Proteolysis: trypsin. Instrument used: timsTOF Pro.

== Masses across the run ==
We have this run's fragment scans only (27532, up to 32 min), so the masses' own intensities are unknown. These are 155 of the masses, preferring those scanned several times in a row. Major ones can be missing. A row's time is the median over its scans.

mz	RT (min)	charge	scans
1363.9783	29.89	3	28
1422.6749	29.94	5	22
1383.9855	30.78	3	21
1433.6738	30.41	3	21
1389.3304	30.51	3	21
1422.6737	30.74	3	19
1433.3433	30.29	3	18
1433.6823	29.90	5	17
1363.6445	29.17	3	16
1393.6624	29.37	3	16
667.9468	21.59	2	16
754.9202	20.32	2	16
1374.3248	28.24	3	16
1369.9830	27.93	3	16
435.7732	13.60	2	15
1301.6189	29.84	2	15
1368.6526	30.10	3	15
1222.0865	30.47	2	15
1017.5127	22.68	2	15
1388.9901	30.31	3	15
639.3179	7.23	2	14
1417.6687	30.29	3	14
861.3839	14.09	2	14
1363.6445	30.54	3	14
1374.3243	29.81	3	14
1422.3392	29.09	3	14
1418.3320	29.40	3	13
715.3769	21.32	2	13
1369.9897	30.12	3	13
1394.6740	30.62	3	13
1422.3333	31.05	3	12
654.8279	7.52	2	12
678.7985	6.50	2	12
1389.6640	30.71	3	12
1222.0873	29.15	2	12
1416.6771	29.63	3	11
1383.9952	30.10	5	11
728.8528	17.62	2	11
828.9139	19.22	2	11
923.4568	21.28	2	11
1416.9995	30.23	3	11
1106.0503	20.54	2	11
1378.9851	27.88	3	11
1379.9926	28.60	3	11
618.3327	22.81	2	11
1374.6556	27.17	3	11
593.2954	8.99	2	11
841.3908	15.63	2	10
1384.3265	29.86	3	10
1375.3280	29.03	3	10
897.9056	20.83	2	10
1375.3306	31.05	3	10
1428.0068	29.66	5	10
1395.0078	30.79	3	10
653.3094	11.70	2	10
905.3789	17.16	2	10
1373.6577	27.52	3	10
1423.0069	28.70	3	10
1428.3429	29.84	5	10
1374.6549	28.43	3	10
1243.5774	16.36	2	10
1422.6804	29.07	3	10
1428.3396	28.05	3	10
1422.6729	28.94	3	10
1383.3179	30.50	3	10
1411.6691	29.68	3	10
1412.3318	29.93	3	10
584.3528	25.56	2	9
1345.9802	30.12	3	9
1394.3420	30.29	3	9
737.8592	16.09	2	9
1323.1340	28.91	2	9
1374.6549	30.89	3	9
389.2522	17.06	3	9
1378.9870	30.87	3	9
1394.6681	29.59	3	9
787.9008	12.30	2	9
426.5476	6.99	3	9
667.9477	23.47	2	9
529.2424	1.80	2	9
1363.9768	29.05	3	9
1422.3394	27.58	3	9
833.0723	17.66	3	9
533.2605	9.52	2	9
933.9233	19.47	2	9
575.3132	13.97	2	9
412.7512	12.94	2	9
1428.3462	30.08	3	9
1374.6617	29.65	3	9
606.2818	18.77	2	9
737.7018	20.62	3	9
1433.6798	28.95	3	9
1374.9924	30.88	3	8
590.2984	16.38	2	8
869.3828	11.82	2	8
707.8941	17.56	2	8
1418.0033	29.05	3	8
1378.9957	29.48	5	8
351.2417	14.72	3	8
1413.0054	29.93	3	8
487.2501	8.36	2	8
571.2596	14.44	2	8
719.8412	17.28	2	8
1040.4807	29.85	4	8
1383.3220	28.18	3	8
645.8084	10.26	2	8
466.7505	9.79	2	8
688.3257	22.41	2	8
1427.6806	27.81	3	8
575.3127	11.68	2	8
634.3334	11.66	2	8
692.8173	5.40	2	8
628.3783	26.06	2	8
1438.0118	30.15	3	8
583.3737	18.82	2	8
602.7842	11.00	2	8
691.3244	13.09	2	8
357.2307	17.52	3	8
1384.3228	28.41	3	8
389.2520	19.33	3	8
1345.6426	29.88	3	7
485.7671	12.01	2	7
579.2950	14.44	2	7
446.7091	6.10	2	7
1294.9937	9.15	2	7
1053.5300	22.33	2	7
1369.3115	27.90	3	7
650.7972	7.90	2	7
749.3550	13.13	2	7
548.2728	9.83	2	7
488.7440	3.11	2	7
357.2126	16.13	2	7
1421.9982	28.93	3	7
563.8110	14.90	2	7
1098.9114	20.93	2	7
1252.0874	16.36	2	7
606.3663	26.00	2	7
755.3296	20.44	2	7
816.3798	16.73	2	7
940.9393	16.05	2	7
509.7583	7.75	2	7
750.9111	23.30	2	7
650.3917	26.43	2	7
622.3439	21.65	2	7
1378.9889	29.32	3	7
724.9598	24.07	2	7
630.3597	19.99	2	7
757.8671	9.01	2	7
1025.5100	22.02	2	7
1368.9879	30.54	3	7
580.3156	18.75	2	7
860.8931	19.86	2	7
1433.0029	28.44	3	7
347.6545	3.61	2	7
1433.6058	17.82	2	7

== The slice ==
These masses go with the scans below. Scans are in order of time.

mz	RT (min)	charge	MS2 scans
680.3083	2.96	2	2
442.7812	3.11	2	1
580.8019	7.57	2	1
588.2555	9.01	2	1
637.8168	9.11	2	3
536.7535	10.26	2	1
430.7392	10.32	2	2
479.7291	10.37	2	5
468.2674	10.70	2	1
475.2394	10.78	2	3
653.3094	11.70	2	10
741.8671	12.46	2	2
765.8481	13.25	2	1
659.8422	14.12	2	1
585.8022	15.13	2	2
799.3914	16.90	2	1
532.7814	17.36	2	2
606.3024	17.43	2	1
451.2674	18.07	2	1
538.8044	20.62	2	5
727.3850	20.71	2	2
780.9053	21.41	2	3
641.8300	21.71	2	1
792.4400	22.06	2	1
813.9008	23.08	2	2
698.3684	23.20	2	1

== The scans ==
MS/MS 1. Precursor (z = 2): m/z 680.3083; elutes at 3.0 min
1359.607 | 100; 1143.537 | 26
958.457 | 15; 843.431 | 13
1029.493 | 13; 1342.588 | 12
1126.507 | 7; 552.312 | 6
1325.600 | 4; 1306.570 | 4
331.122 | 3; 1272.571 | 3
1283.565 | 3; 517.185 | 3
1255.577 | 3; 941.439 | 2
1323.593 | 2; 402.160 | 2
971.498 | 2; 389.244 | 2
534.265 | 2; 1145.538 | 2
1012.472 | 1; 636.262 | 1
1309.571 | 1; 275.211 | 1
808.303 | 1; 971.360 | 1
Top hit: SENADYQYNKK - firm
Explained peaks: 1359.607 = p, 1143.537 = y9, 958.457 = y7, 843.431 = y6, 1029.493 = y8, 1126.507 = y9-17, 552.312 = y4, 331.122 = b3, 1272.571 = y10, 517.185 = b5, 941.439 = y7-17, 402.160 = b4, 389.244 = y3, 534.265 = internal-QYNK, 1012.472 = y8-17, 808.303 = b7, 971.360 = b8

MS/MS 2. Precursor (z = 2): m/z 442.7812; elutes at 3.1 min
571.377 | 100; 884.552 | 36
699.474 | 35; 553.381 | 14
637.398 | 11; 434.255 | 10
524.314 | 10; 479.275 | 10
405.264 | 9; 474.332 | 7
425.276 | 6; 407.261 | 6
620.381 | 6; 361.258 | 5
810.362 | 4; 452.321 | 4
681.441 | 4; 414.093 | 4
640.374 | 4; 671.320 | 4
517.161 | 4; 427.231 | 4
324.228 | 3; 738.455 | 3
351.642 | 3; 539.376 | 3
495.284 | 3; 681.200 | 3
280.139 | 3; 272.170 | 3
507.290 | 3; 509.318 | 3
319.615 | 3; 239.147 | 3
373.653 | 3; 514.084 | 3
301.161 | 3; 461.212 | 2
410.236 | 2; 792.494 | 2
Top hit: GQKPLITK - firm
Explained peaks: 571.377 = y5, 884.552 = p, 699.474 = y6, 637.398 = b6, 524.314 = b5, 405.264 = y7-18(2+), 474.332 = y4, 425.276 = internal-PLIT, 620.381 = b6-17, 452.321 = internal-KPLI, 324.228 = internal-PLI, 738.455 = b7, 507.290 = b5-17

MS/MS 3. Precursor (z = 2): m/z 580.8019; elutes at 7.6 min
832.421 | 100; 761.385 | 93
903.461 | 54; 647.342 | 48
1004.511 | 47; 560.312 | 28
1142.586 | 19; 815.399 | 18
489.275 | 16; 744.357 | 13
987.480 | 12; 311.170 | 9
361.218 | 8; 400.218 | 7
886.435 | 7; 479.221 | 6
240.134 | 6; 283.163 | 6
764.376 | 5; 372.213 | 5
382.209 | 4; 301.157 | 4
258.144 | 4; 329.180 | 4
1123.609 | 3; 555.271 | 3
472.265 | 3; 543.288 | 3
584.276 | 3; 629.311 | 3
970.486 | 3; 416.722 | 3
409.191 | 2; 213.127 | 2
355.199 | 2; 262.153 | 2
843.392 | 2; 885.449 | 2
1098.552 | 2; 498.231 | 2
Top hit: GVTAANSAQVSR - firm
Explained peaks: 832.421 = y8, 761.385 = y7, 903.461 = y9, 647.342 = y6, 1004.511 = y10, 560.312 = y5, 815.399 = y8-17, 489.275 = y4, 744.357 = y7-17, 987.480 = y10-17, 311.170 = b4-18, 361.218 = y3, 400.218 = b5, 886.435 = y9-17, 240.134 = b3-18, 382.209 = b5-18, 258.144 = b3, 329.180 = b4, 543.288 = y5-17, 416.722 = y8(2+), 262.153 = y2, 885.449 = y9-18

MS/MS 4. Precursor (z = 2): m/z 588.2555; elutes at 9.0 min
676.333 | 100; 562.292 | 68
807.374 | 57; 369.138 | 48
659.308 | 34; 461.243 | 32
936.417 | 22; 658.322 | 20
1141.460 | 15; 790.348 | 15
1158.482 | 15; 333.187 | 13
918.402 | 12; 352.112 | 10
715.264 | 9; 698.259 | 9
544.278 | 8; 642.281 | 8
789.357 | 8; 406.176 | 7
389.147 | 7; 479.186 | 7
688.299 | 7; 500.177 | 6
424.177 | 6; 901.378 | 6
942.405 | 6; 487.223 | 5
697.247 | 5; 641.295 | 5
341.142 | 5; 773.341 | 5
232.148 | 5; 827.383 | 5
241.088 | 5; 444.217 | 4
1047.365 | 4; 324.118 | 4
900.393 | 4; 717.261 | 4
Top hit: [-17.0265]-QQEMNTQTGR - firm
Explained peaks: 676.333 = y6, 562.292 = y5, 807.374 = y7, 369.138 = b3, 659.308 = y6-17, 461.243 = y4, 936.417 = y8, 658.322 = y6-18, 790.348 = y7-17, 333.187 = y3, 918.402 = y8-18, 352.112 = b3-17, 715.264 = b6, 544.278 = y5-18, 789.357 = y7-18, 389.147 = internal-QEM, 500.177 = b4, 341.142 = a3, 444.217 = y4-17

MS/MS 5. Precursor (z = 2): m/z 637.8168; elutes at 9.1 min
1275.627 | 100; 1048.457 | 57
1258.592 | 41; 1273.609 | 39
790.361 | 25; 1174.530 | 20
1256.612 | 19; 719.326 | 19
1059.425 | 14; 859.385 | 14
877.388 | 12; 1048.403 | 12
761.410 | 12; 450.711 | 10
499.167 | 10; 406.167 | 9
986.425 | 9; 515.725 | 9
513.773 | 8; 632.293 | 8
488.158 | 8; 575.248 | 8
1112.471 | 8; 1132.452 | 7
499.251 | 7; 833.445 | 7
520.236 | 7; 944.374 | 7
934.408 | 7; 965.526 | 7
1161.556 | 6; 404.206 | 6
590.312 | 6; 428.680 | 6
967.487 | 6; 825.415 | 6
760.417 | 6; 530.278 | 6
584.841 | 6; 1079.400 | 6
Top hit: IINGSASEADAAR - firm
Explained peaks: 1048.457 = y11, 790.361 = y8, 719.326 = y7, 859.385 = y9-18, 877.388 = y9, 515.725 = y11-18(2+), 632.293 = y6, 934.408 = y10

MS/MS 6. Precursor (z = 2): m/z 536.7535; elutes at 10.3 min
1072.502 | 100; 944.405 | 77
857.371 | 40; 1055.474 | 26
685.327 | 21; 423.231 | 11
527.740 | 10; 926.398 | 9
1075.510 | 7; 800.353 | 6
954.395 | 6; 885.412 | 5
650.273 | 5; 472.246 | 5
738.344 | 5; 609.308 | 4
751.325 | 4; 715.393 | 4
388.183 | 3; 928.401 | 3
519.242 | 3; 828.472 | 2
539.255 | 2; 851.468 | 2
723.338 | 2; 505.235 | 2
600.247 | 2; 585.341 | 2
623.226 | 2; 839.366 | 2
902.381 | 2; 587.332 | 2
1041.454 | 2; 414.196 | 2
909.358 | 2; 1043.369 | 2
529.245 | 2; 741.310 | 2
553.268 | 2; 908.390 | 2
Top hit: KSGDFDTFR - firm
Explained peaks: 1072.502 = p, 944.405 = y8, 857.371 = y7, 685.327 = y5, 423.231 = y3, 527.740 = p-18(2+), 926.398 = y8-18, 800.353 = y6, 650.273 = b6, 751.325 = b7, 388.183 = b4, 839.366 = y7-18

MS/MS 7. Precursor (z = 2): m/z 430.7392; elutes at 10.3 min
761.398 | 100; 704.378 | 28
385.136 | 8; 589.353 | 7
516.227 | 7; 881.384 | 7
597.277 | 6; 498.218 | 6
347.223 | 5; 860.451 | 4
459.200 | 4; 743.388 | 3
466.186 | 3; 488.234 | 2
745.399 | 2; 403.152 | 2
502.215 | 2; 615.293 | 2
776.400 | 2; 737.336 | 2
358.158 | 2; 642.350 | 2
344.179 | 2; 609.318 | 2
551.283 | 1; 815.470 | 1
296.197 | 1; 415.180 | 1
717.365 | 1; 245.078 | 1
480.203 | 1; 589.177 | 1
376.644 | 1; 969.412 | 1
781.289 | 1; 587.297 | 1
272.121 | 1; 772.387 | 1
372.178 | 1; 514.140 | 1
Top hit: VGDEITVK - firm
Explained peaks: 761.398 = y7, 704.378 = y6, 589.353 = y5, 597.277 = b6-18, 347.223 = y3, 743.388 = y7-18, 615.293 = b6, 358.158 = internal-DEI, 344.179 = y6-17(2+), 415.180 = internal-GDEI, 587.297 = a6, 272.121 = b3

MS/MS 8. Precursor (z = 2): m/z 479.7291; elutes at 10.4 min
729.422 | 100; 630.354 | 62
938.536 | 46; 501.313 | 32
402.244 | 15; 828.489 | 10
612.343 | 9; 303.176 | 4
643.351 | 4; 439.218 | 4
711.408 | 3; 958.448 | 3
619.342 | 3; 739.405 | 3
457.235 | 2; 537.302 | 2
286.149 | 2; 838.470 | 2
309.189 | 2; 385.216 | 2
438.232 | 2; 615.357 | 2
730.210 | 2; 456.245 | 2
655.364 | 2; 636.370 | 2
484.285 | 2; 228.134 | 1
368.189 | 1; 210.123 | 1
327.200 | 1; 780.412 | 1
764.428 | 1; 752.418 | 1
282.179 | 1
Top hit: no confident match

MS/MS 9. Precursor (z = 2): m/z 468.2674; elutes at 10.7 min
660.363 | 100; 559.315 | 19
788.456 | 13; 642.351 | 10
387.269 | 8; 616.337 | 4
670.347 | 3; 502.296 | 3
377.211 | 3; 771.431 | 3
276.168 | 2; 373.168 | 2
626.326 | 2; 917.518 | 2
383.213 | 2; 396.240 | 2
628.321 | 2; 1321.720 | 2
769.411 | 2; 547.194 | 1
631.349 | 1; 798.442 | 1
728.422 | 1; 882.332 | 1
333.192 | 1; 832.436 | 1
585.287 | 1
Top hit: FKTGDVLR - firm
Explained peaks: 660.363 = y6, 559.315 = y5, 788.456 = y7, 642.351 = y6-18, 387.269 = y3, 502.296 = y4, 377.211 = b3, 771.431 = y7-17, 276.168 = b2, 373.168 = internal-TGDV

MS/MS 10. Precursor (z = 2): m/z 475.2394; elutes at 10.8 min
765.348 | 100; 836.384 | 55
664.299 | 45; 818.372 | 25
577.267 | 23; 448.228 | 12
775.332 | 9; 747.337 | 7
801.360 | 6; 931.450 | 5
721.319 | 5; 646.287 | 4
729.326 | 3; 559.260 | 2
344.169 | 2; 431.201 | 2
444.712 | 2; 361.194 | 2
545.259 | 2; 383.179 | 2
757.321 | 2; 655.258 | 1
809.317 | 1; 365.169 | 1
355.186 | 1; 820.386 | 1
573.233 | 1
Top hit: LATSESWR - firm
Explained peaks: 765.348 = y6, 836.384 = y7, 664.299 = y5, 818.372 = y7-18, 577.267 = y4, 448.228 = y3, 747.337 = y6-18, 646.287 = y5-18, 559.260 = y4-18, 344.169 = y2-17, 431.201 = y3-17, 361.194 = y2, 383.179 = y6(2+)

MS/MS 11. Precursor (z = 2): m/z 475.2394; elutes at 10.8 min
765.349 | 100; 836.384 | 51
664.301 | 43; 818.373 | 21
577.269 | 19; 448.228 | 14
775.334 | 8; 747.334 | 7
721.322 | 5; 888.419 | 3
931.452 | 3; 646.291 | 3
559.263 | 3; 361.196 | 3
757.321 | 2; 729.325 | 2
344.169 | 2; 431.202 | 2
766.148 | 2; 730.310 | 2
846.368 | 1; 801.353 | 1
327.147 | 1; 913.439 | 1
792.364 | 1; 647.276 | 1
The same precursor as scan 10 and at about the same time. Recurring here: that scan's y2, y3, y4, y5, y6 and y7.
Top hit: LATSESWR - firm
Explained peaks: 765.349 = y6, 836.384 = y7, 664.301 = y5, 818.373 = y7-18, 577.269 = y4, 448.228 = y3, 747.334 = y6-18, 646.291 = y5-18, 559.263 = y4-18, 361.196 = y2, 344.169 = y2-17, 431.202 = y3-17, 647.276 = y5-17

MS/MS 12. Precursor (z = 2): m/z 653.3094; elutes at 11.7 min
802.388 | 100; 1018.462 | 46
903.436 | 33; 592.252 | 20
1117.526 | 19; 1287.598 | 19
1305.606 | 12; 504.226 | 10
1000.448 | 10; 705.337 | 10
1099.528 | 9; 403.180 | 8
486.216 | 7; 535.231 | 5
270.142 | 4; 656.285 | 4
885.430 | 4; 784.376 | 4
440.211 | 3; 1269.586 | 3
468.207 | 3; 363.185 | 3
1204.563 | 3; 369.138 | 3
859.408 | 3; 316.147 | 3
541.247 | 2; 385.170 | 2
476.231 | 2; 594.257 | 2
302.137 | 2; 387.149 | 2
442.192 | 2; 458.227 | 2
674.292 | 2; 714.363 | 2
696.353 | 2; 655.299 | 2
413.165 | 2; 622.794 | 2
Top hit: TSVDTPLGGDSEK - firm
Explained peaks: 802.388 = y8, 1018.462 = y10, 903.436 = y9, 592.252 = y6, 1117.526 = y11, 1305.606 = p, 504.226 = b5, 1000.448 = y10-18, 705.337 = y7, 1099.528 = y11-18, 403.180 = b4, 486.216 = b5-18, 535.231 = y5, 270.142 = b3-18, 885.430 = y9-18, 784.376 = y8-18, 440.211 = internal-PLGGD, 363.185 = y3, 1204.563 = y12, 316.147 = internal-VDT, 385.170 = b4-18, 476.231 = a5, 714.363 = b7, 696.353 = b7-18

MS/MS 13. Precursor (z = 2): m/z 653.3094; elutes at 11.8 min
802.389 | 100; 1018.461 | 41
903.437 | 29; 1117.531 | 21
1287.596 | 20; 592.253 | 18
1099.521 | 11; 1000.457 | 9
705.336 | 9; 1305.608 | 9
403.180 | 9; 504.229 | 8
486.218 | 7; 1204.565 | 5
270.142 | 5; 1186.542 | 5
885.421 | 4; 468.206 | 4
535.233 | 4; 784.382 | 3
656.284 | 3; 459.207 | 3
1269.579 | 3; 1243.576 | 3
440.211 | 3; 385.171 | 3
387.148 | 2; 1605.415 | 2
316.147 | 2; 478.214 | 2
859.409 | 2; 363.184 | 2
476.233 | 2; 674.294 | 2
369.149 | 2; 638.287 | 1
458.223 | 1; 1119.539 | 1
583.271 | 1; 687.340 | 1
Same precursor as scan 12 and at about the same time. Shared peaks include scan 12's y5, y6, y7, y8, y9, y10, y11 and y12.
Top hit: TSVDTPLGGDSEK - firm
Explained peaks: 802.389 = y8, 1018.461 = y10, 903.437 = y9, 1117.531 = y11, 592.253 = y6, 1099.521 = y11-18, 1000.457 = y10-18, 705.336 = y7, 1305.608 = p, 403.180 = b4, 504.229 = b5, 486.218 = b5-18, 1204.565 = y12, 270.142 = b3-18, 1186.542 = y12-18, 885.421 = y9-18, 535.233 = y5, 784.382 = y8-18, 440.211 = internal-PLGGD, 385.171 = b4-18, 316.147 = internal-VDT, 478.214 = y4, 363.184 = y3, 476.233 = a5, 583.271 = b6-18

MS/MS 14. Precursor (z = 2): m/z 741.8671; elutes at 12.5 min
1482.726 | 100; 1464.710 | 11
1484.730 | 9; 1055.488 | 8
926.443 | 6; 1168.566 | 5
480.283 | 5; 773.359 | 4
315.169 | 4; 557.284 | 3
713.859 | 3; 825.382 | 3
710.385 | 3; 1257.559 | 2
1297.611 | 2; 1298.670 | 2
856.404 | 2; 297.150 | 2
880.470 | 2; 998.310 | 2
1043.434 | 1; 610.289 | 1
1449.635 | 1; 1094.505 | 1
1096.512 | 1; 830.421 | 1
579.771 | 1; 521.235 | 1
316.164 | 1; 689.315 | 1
Top hit: GKEIETDTEGYLK - firm
Explained peaks: 1482.726 = p, 1055.488 = y9, 926.443 = y8, 1168.566 = y10, 480.283 = y4, 773.359 = b7, 315.169 = b3, 557.284 = b5, 710.385 = y6, 1297.611 = y11, 856.404 = b8-18, 297.150 = b3-18, 1043.434 = b10-17

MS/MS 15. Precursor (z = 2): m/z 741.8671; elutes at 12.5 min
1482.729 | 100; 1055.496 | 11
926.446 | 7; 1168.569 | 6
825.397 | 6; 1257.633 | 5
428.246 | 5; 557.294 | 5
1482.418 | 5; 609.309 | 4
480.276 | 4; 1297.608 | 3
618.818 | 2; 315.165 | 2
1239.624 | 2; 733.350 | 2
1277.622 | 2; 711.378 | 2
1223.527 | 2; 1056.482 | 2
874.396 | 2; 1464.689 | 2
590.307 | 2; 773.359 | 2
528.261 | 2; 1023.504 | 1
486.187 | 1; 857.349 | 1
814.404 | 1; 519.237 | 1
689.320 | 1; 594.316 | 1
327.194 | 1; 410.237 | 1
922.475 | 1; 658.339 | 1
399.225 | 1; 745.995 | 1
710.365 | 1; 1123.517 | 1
The same precursor as scan 14 and at about the same time. Recurring here: scan 14's b3, b5, b7, y4, y8, y9, y10 and y11.
Top hit: GKEIETDTEGYLK - firm
Explained peaks: 1482.729 = p, 1055.496 = y9, 926.446 = y8, 1168.569 = y10, 825.397 = y7, 428.246 = b4, 557.294 = b5, 480.276 = y4, 1297.608 = y11, 315.165 = b3, 733.350 = p-17(2+), 1223.527 = b11, 773.359 = b7, 519.237 = y9-18(2+), 410.237 = b4-18, 658.339 = b6, 710.365 = y6

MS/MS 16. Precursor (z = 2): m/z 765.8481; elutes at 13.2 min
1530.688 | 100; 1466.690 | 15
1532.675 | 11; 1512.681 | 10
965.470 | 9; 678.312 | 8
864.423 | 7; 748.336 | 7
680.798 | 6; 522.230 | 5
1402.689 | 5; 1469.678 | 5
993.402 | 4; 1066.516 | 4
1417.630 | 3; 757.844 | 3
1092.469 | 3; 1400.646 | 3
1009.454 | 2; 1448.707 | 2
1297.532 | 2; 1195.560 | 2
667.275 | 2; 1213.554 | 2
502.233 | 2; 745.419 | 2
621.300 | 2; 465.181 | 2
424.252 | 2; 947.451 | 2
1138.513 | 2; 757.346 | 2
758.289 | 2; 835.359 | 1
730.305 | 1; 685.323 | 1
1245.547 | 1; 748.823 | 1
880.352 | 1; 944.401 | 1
Top hit: LGM[+15.9949]M[+15.9949]TTVSGVEMSR - firm
Explained peaks: 1530.688 = p, 965.470 = y9, 678.312 = y6, 864.423 = y8, 748.336 = b7-18, 680.798 = y12(2+), 522.230 = y4, 1066.516 = y10, 1009.454 = b10, 667.275 = b6, 1213.554 = y11, 502.233 = b5-64, 621.300 = y5, 465.181 = b4, 947.451 = y9-18, 1138.513 = b11, 757.346 = p-17(2+), 835.359 = b8-18

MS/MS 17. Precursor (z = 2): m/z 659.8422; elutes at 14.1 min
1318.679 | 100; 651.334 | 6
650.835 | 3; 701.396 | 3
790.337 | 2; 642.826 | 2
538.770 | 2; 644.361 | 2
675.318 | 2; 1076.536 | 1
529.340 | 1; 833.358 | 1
Top hit: QRFQDDILAGR - tentative
Explained peaks: 1318.679 = p, 651.334 = p-17(2+), 650.835 = p-18(2+), 790.337 = b6, 644.361 = y6, 675.318 = b5, 529.340 = y5

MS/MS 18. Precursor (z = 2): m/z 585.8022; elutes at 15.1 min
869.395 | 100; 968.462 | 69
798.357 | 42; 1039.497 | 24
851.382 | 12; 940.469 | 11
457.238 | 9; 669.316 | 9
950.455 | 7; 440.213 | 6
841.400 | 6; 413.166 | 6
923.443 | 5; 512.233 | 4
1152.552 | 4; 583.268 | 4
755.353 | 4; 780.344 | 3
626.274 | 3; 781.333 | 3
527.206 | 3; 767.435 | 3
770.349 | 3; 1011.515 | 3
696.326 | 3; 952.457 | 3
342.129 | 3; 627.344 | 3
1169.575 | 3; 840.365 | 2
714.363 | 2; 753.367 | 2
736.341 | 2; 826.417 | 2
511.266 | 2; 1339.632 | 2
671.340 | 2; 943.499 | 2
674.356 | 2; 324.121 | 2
Top hit: KDVNPDEAVAI - firm
Explained peaks: 869.395 = b8, 968.462 = b9, 798.357 = b7, 1039.497 = b10, 851.382 = b8-18, 940.469 = a9, 457.238 = b4, 669.316 = b6, 950.455 = b9-18, 440.213 = b4-17, 841.400 = a8, 413.166 = internal-PDEA, 512.233 = internal-PDEAV, 583.268 = internal-PDEAVA, 780.344 = b7-18, 781.333 = b7-17, 342.129 = internal-PDE, 714.363 = y7

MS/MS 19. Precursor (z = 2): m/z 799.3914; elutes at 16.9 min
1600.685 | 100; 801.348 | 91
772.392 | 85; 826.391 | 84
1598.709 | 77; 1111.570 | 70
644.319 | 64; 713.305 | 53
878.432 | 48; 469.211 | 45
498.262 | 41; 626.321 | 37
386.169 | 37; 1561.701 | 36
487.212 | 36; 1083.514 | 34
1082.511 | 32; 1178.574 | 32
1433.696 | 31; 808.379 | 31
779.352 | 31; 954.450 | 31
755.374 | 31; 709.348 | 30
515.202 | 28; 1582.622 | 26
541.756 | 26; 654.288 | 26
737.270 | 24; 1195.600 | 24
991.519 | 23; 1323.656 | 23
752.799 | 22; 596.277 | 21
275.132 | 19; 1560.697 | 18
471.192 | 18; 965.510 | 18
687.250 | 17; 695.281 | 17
Top hit: QAADTPEIQQLQQQ - firm
Explained peaks: 772.392 = y6, 826.391 = b8, 1111.570 = y9, 713.305 = b7, 469.211 = b5-18, 498.262 = y4-18, 386.169 = b4, 487.212 = b5, 1083.514 = b10 13C, 1082.511 = b10, 1178.574 = b11-17, 1433.696 = b13-18, 808.379 = b8-18, 954.450 = b9, 755.374 = y6-17, 1195.600 = b11, 1323.656 = b12, 275.132 = y2

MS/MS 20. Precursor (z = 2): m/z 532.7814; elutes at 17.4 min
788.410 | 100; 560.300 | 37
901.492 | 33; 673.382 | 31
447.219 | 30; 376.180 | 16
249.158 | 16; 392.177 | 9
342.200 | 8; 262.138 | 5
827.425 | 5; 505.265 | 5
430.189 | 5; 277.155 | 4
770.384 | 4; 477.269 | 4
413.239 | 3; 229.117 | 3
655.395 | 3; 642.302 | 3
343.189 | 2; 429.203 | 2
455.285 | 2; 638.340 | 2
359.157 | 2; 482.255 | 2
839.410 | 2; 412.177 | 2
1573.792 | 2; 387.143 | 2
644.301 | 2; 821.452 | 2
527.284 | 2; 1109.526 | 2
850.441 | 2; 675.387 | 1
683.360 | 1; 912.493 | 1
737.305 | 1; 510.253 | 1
Top hit: YLDLIANDK - firm
Explained peaks: 788.410 = y7, 560.300 = y5, 901.492 = y8, 673.382 = y6, 447.219 = y4, 376.180 = y3, 249.158 = a2, 392.177 = b3, 342.200 = internal-LDL, 262.138 = y2, 505.265 = b4, 430.189 = y4-17, 277.155 = b2, 477.269 = a4, 413.239 = internal-DLIA, 229.117 = internal-LD, 429.203 = y4-18, 455.285 = internal-LDLI, 359.157 = y3-17

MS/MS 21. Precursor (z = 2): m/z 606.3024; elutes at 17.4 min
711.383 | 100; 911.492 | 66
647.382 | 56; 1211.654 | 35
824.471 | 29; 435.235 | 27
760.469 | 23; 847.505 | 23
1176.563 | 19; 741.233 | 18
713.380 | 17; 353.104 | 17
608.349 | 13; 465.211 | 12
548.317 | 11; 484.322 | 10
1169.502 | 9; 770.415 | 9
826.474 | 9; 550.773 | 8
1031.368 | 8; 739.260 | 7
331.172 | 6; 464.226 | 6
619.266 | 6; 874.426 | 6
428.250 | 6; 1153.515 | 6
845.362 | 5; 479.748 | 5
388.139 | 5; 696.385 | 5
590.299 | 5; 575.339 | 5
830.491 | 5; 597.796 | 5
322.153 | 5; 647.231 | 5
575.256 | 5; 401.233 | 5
Top hit: GNESIYLLM[+15.9949]R - firm
Explained peaks: 711.383 = y5, 911.492 = y7, 647.382 = y5-64, 824.471 = y6, 435.235 = y3, 760.469 = y6-64, 548.317 = y4, 484.322 = y4-64, 388.139 = b4, 597.796 = p-17(2+), 322.153 = y2

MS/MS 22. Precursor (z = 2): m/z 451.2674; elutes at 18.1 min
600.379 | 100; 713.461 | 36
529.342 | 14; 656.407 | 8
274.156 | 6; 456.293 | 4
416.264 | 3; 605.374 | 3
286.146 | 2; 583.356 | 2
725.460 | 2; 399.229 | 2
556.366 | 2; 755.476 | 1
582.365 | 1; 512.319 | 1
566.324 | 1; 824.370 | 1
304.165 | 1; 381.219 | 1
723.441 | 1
Top hit: MGLALGRLA - firm
Explained peaks: 600.379 = y6, 713.461 = y7, 529.342 = y5, 274.156 = a3, 416.264 = y4, 583.356 = y6-17, 399.229 = y4-17, 512.319 = y5-17

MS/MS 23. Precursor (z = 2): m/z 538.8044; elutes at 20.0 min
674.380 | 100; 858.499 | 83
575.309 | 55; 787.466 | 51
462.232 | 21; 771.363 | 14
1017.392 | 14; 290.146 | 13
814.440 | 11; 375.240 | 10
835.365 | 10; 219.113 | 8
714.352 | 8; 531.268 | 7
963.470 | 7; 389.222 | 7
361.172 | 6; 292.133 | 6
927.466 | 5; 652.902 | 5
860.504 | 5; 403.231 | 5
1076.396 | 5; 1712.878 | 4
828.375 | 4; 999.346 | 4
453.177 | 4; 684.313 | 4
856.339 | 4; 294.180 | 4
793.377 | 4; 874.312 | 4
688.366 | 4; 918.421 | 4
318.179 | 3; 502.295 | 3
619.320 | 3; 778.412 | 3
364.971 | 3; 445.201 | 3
Top hit: AFAIVITGER - firm
Explained peaks: 674.380 = y6, 858.499 = y8, 575.309 = y5, 787.466 = y7, 462.232 = y4, 290.146 = b3, 375.240 = a4, 219.113 = b2, 403.231 = b4, 502.295 = b5, 445.201 = y4-17

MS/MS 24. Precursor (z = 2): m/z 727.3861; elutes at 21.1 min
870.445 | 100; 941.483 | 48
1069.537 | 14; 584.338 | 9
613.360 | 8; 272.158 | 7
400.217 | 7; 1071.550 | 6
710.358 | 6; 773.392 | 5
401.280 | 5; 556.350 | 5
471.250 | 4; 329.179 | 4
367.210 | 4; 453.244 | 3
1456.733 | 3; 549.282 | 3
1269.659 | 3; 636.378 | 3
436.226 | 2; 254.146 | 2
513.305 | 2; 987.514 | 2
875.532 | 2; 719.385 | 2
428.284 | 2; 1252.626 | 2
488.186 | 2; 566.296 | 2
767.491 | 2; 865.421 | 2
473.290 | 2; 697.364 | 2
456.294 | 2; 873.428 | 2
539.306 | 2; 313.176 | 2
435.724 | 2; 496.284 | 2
Top hit: ALSLQAPC[+57.0215]PDIIR - firm
Explained peaks: 870.445 = y7, 941.483 = y8, 1069.537 = y9, 584.338 = b6, 613.360 = y5, 272.158 = b3, 400.217 = internal-SLQA, 773.392 = y6, 401.280 = y3, 471.250 = y8(2+), 329.179 = internal-SLQ, 1269.659 = y11, 254.146 = b3-18, 513.305 = b5, 1252.626 = y11-17, 435.724 = y7(2+), 496.284 = b5-17

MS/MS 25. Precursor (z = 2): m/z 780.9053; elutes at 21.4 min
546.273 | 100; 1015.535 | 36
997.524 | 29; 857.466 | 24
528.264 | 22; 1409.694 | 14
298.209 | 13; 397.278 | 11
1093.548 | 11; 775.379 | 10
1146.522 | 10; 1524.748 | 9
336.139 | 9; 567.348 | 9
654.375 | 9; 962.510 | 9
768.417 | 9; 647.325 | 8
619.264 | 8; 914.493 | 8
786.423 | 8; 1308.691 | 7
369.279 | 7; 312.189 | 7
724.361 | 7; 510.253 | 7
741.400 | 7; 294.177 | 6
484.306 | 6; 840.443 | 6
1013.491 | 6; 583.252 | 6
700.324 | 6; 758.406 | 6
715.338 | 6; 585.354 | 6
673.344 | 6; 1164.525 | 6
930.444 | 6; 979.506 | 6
Top hit: LAIVSTSNAGTPLTTD - firm
Explained peaks: 546.273 = y5, 1015.535 = b11, 997.524 = b11-18, 857.466 = b9, 528.264 = y5-18, 298.209 = b3, 397.278 = b4, 775.379 = y8, 1146.522 = y12-18, 336.139 = y3, 567.348 = b6-18, 654.375 = b7-18, 768.417 = b8-18, 647.325 = y6, 914.493 = b10, 786.423 = b8, 1308.691 = b14-18, 312.189 = internal-TPL, 294.177 = internal-TPL-18, 484.306 = b5, 840.443 = b9-17, 585.354 = b6, 1164.525 = y12

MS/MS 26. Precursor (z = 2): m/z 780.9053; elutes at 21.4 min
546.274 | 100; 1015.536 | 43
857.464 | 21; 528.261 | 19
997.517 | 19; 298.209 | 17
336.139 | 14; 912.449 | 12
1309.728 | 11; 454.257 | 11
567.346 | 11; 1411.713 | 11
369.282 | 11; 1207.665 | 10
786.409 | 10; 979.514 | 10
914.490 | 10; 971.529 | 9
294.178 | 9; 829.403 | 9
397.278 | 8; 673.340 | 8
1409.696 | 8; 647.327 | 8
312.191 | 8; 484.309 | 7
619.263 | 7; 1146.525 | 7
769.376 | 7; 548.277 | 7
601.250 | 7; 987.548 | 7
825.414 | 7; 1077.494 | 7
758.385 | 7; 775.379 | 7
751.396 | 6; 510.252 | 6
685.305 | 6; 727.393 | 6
The same precursor as scan 25 and at about the same time. Shared peaks include that scan's b5, b9, b10, b11, y3, y5, y6 and y8.
Top hit: LAIVSTSNAGTPLTTD - firm
Explained peaks: 546.274 = y5, 1015.536 = b11, 857.464 = b9, 528.261 = y5-18, 997.517 = b11-18, 298.209 = b3, 336.139 = y3, 567.346 = b6-18, 369.282 = a4, 1207.665 = b13-18, 914.490 = b10, 294.178 = internal-TPL-18, 397.278 = b4, 647.327 = y6, 312.191 = internal-TPL, 484.309 = b5, 1146.525 = y12-18, 987.548 = a11, 1077.494 = y11, 775.379 = y8

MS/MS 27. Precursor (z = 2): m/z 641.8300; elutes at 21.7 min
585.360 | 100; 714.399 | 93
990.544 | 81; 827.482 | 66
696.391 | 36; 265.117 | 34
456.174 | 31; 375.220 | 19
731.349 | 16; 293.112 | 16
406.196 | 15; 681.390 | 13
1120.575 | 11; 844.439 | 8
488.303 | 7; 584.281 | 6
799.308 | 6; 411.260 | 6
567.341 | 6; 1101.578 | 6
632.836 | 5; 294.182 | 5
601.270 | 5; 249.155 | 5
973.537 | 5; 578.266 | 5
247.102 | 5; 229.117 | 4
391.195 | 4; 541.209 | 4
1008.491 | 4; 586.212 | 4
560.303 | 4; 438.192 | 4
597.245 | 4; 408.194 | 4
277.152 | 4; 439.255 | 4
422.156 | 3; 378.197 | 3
Top hit: YEYLEPLDLK - firm
Explained peaks: 585.360 = y5, 714.399 = y6, 990.544 = y8, 827.482 = y7, 696.391 = y6-18, 265.117 = a2, 456.174 = b3, 375.220 = y3, 293.112 = b2, 406.196 = internal-EYL, 488.303 = y4, 567.341 = y5-18, 1101.578 = y9-18, 229.117 = internal-LD, 560.303 = y9(2+), 277.152 = internal-YL, 439.255 = internal-PLDL

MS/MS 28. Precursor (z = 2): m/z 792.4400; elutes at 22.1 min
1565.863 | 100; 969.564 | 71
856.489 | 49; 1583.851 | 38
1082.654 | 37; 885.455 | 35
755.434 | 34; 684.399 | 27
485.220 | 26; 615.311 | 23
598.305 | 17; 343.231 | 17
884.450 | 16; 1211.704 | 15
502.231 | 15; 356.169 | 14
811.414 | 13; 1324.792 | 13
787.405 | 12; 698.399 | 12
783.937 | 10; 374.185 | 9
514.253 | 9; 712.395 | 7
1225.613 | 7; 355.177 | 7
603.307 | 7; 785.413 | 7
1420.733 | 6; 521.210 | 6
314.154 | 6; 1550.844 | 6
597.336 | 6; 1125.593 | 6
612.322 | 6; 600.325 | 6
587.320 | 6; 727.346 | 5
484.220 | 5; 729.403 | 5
Top hit: QMLEILTAQNVPVK - firm
Explained peaks: 969.564 = y9, 856.489 = y8, 1082.654 = y10, 755.434 = y7, 684.399 = y6, 615.311 = b5, 343.231 = y3, 1211.704 = y11, 502.231 = b4, 356.169 = b3-17, 1324.792 = y12, 783.937 = p-17(2+), 355.177 = b3-18, 1420.733 = b13-17, 597.336 = y11-18(2+), 587.320 = a5, 484.220 = b4-18

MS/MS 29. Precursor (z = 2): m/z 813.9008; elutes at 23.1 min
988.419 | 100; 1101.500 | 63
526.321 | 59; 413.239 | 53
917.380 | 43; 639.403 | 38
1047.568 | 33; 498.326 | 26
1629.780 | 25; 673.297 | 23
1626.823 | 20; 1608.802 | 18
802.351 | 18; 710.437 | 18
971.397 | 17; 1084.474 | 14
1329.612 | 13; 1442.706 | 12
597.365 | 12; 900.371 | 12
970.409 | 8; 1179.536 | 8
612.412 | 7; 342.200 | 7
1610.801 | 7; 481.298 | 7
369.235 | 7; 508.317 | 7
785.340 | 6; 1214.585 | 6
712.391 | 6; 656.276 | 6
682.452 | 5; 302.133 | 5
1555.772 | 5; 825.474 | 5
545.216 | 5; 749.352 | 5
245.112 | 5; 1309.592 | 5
Top hit: ALLDILADEKENGPE - good
Explained peaks: 988.419 = y9, 1101.500 = y10, 526.321 = b5, 413.239 = b4, 917.380 = y8, 639.403 = b6, 498.326 = a5, 1626.823 = p, 802.351 = y7, 710.437 = b7, 971.397 = y9-17, 1084.474 = y10-17, 1329.612 = y12, 1442.706 = y13, 970.409 = y9-18, 342.200 = internal-LLD, 508.317 = b5-18, 1214.585 = y11, 656.276 = y6-17, 302.133 = y3, 1555.772 = y14, 825.474 = b8, 545.216 = y5, 245.112 = y2

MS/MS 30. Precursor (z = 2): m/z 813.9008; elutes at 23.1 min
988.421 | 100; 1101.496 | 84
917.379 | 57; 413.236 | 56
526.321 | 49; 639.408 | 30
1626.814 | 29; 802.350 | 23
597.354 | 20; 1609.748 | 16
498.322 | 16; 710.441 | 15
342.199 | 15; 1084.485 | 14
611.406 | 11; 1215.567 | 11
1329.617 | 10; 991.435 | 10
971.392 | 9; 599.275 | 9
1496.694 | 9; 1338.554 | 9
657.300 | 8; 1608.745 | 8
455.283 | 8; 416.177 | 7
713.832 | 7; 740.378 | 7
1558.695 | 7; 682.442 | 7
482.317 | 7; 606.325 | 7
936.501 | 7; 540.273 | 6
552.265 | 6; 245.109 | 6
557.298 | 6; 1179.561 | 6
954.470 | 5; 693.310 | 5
Same precursor as scan 29 and at about the same time. The peaks in common include that scan's b6, b7, y2, y7, y8, y9, y10 and y12.
Top hit: ALLDILADEKENGPE - good
Explained peaks: 988.421 = y9, 1101.496 = y10, 917.379 = y8, 413.236 = b4, 526.321 = b5, 639.408 = b6, 1626.814 = p, 802.350 = y7, 498.322 = a5, 710.441 = b7, 342.199 = internal-LLD, 1084.485 = y10-17, 611.406 = a6, 1329.617 = y12, 971.392 = y9-17, 599.275 = y11-17(2+), 455.283 = internal-LLDI, 416.177 = y4, 740.378 = b14(2+), 682.442 = a7, 606.325 = b11(2+), 936.501 = b9-18, 245.109 = y2

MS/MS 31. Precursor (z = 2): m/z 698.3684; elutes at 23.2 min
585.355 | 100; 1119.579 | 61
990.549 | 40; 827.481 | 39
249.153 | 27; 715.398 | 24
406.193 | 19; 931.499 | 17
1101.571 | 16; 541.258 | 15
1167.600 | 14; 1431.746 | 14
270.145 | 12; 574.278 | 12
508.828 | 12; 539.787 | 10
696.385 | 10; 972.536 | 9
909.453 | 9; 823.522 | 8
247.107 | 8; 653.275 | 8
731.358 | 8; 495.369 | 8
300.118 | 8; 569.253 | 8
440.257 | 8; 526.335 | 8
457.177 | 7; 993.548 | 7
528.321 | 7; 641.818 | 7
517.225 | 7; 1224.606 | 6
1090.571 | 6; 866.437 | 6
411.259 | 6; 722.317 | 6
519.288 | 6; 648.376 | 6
Compared with scan 27, this peptide measures about 113.08 Da heavier. The peaks in common include scan 27's y5, y7 and y8. Shifted by that mass: scan 27's b2 to 406.193 (b3 here), b3 to 569.253 (b4 here).
Top hit: LYEYLEPLDLK - good
Explained peaks: 585.355 = y5, 1119.579 = y9, 990.549 = y8, 827.481 = y7, 249.153 = a2, 406.193 = b3, 1101.571 = y9-18, 541.258 = a4, 696.385 = y6-18, 972.536 = y8-18, 569.253 = b4, 641.818 = y10(2+)

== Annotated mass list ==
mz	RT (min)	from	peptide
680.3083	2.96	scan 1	SENADYQYNKK
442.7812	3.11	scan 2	GQKPLITK
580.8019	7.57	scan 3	GVTAANSAQVSR
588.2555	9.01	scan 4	[-17.0265]-QQEMNTQTGR
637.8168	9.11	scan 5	IINGSASEADAAR
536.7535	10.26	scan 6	KSGDFDTFR
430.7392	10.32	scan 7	VGDEITVK
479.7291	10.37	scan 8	no label
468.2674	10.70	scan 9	FKTGDVLR
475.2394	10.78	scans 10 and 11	LATSESWR
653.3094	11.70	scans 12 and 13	TSVDTPLGGDSEK
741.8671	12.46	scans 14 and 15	GKEIETDTEGYLK
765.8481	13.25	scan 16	LGM[+15.9949]M[+15.9949]TTVSGVEMSR
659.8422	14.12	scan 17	QRFQDDILAGR (uncertain)
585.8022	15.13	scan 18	KDVNPDEAVAI
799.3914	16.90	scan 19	QAADTPEIQQLQQQ
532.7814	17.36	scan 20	YLDLIANDK
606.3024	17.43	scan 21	GNESIYLLM[+15.9949]R
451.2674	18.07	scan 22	MGLALGRLA
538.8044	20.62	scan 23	AFAIVITGER
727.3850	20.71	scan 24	ALSLQAPC[+57.0215]PDIIR
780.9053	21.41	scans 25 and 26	LAIVSTSNAGTPLTTD
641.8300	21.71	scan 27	YEYLEPLDLK
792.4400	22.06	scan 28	QMLEILTAQNVPVK
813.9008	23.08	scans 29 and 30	ALLDILADEKENGPE
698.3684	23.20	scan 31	LYEYLEPLDLK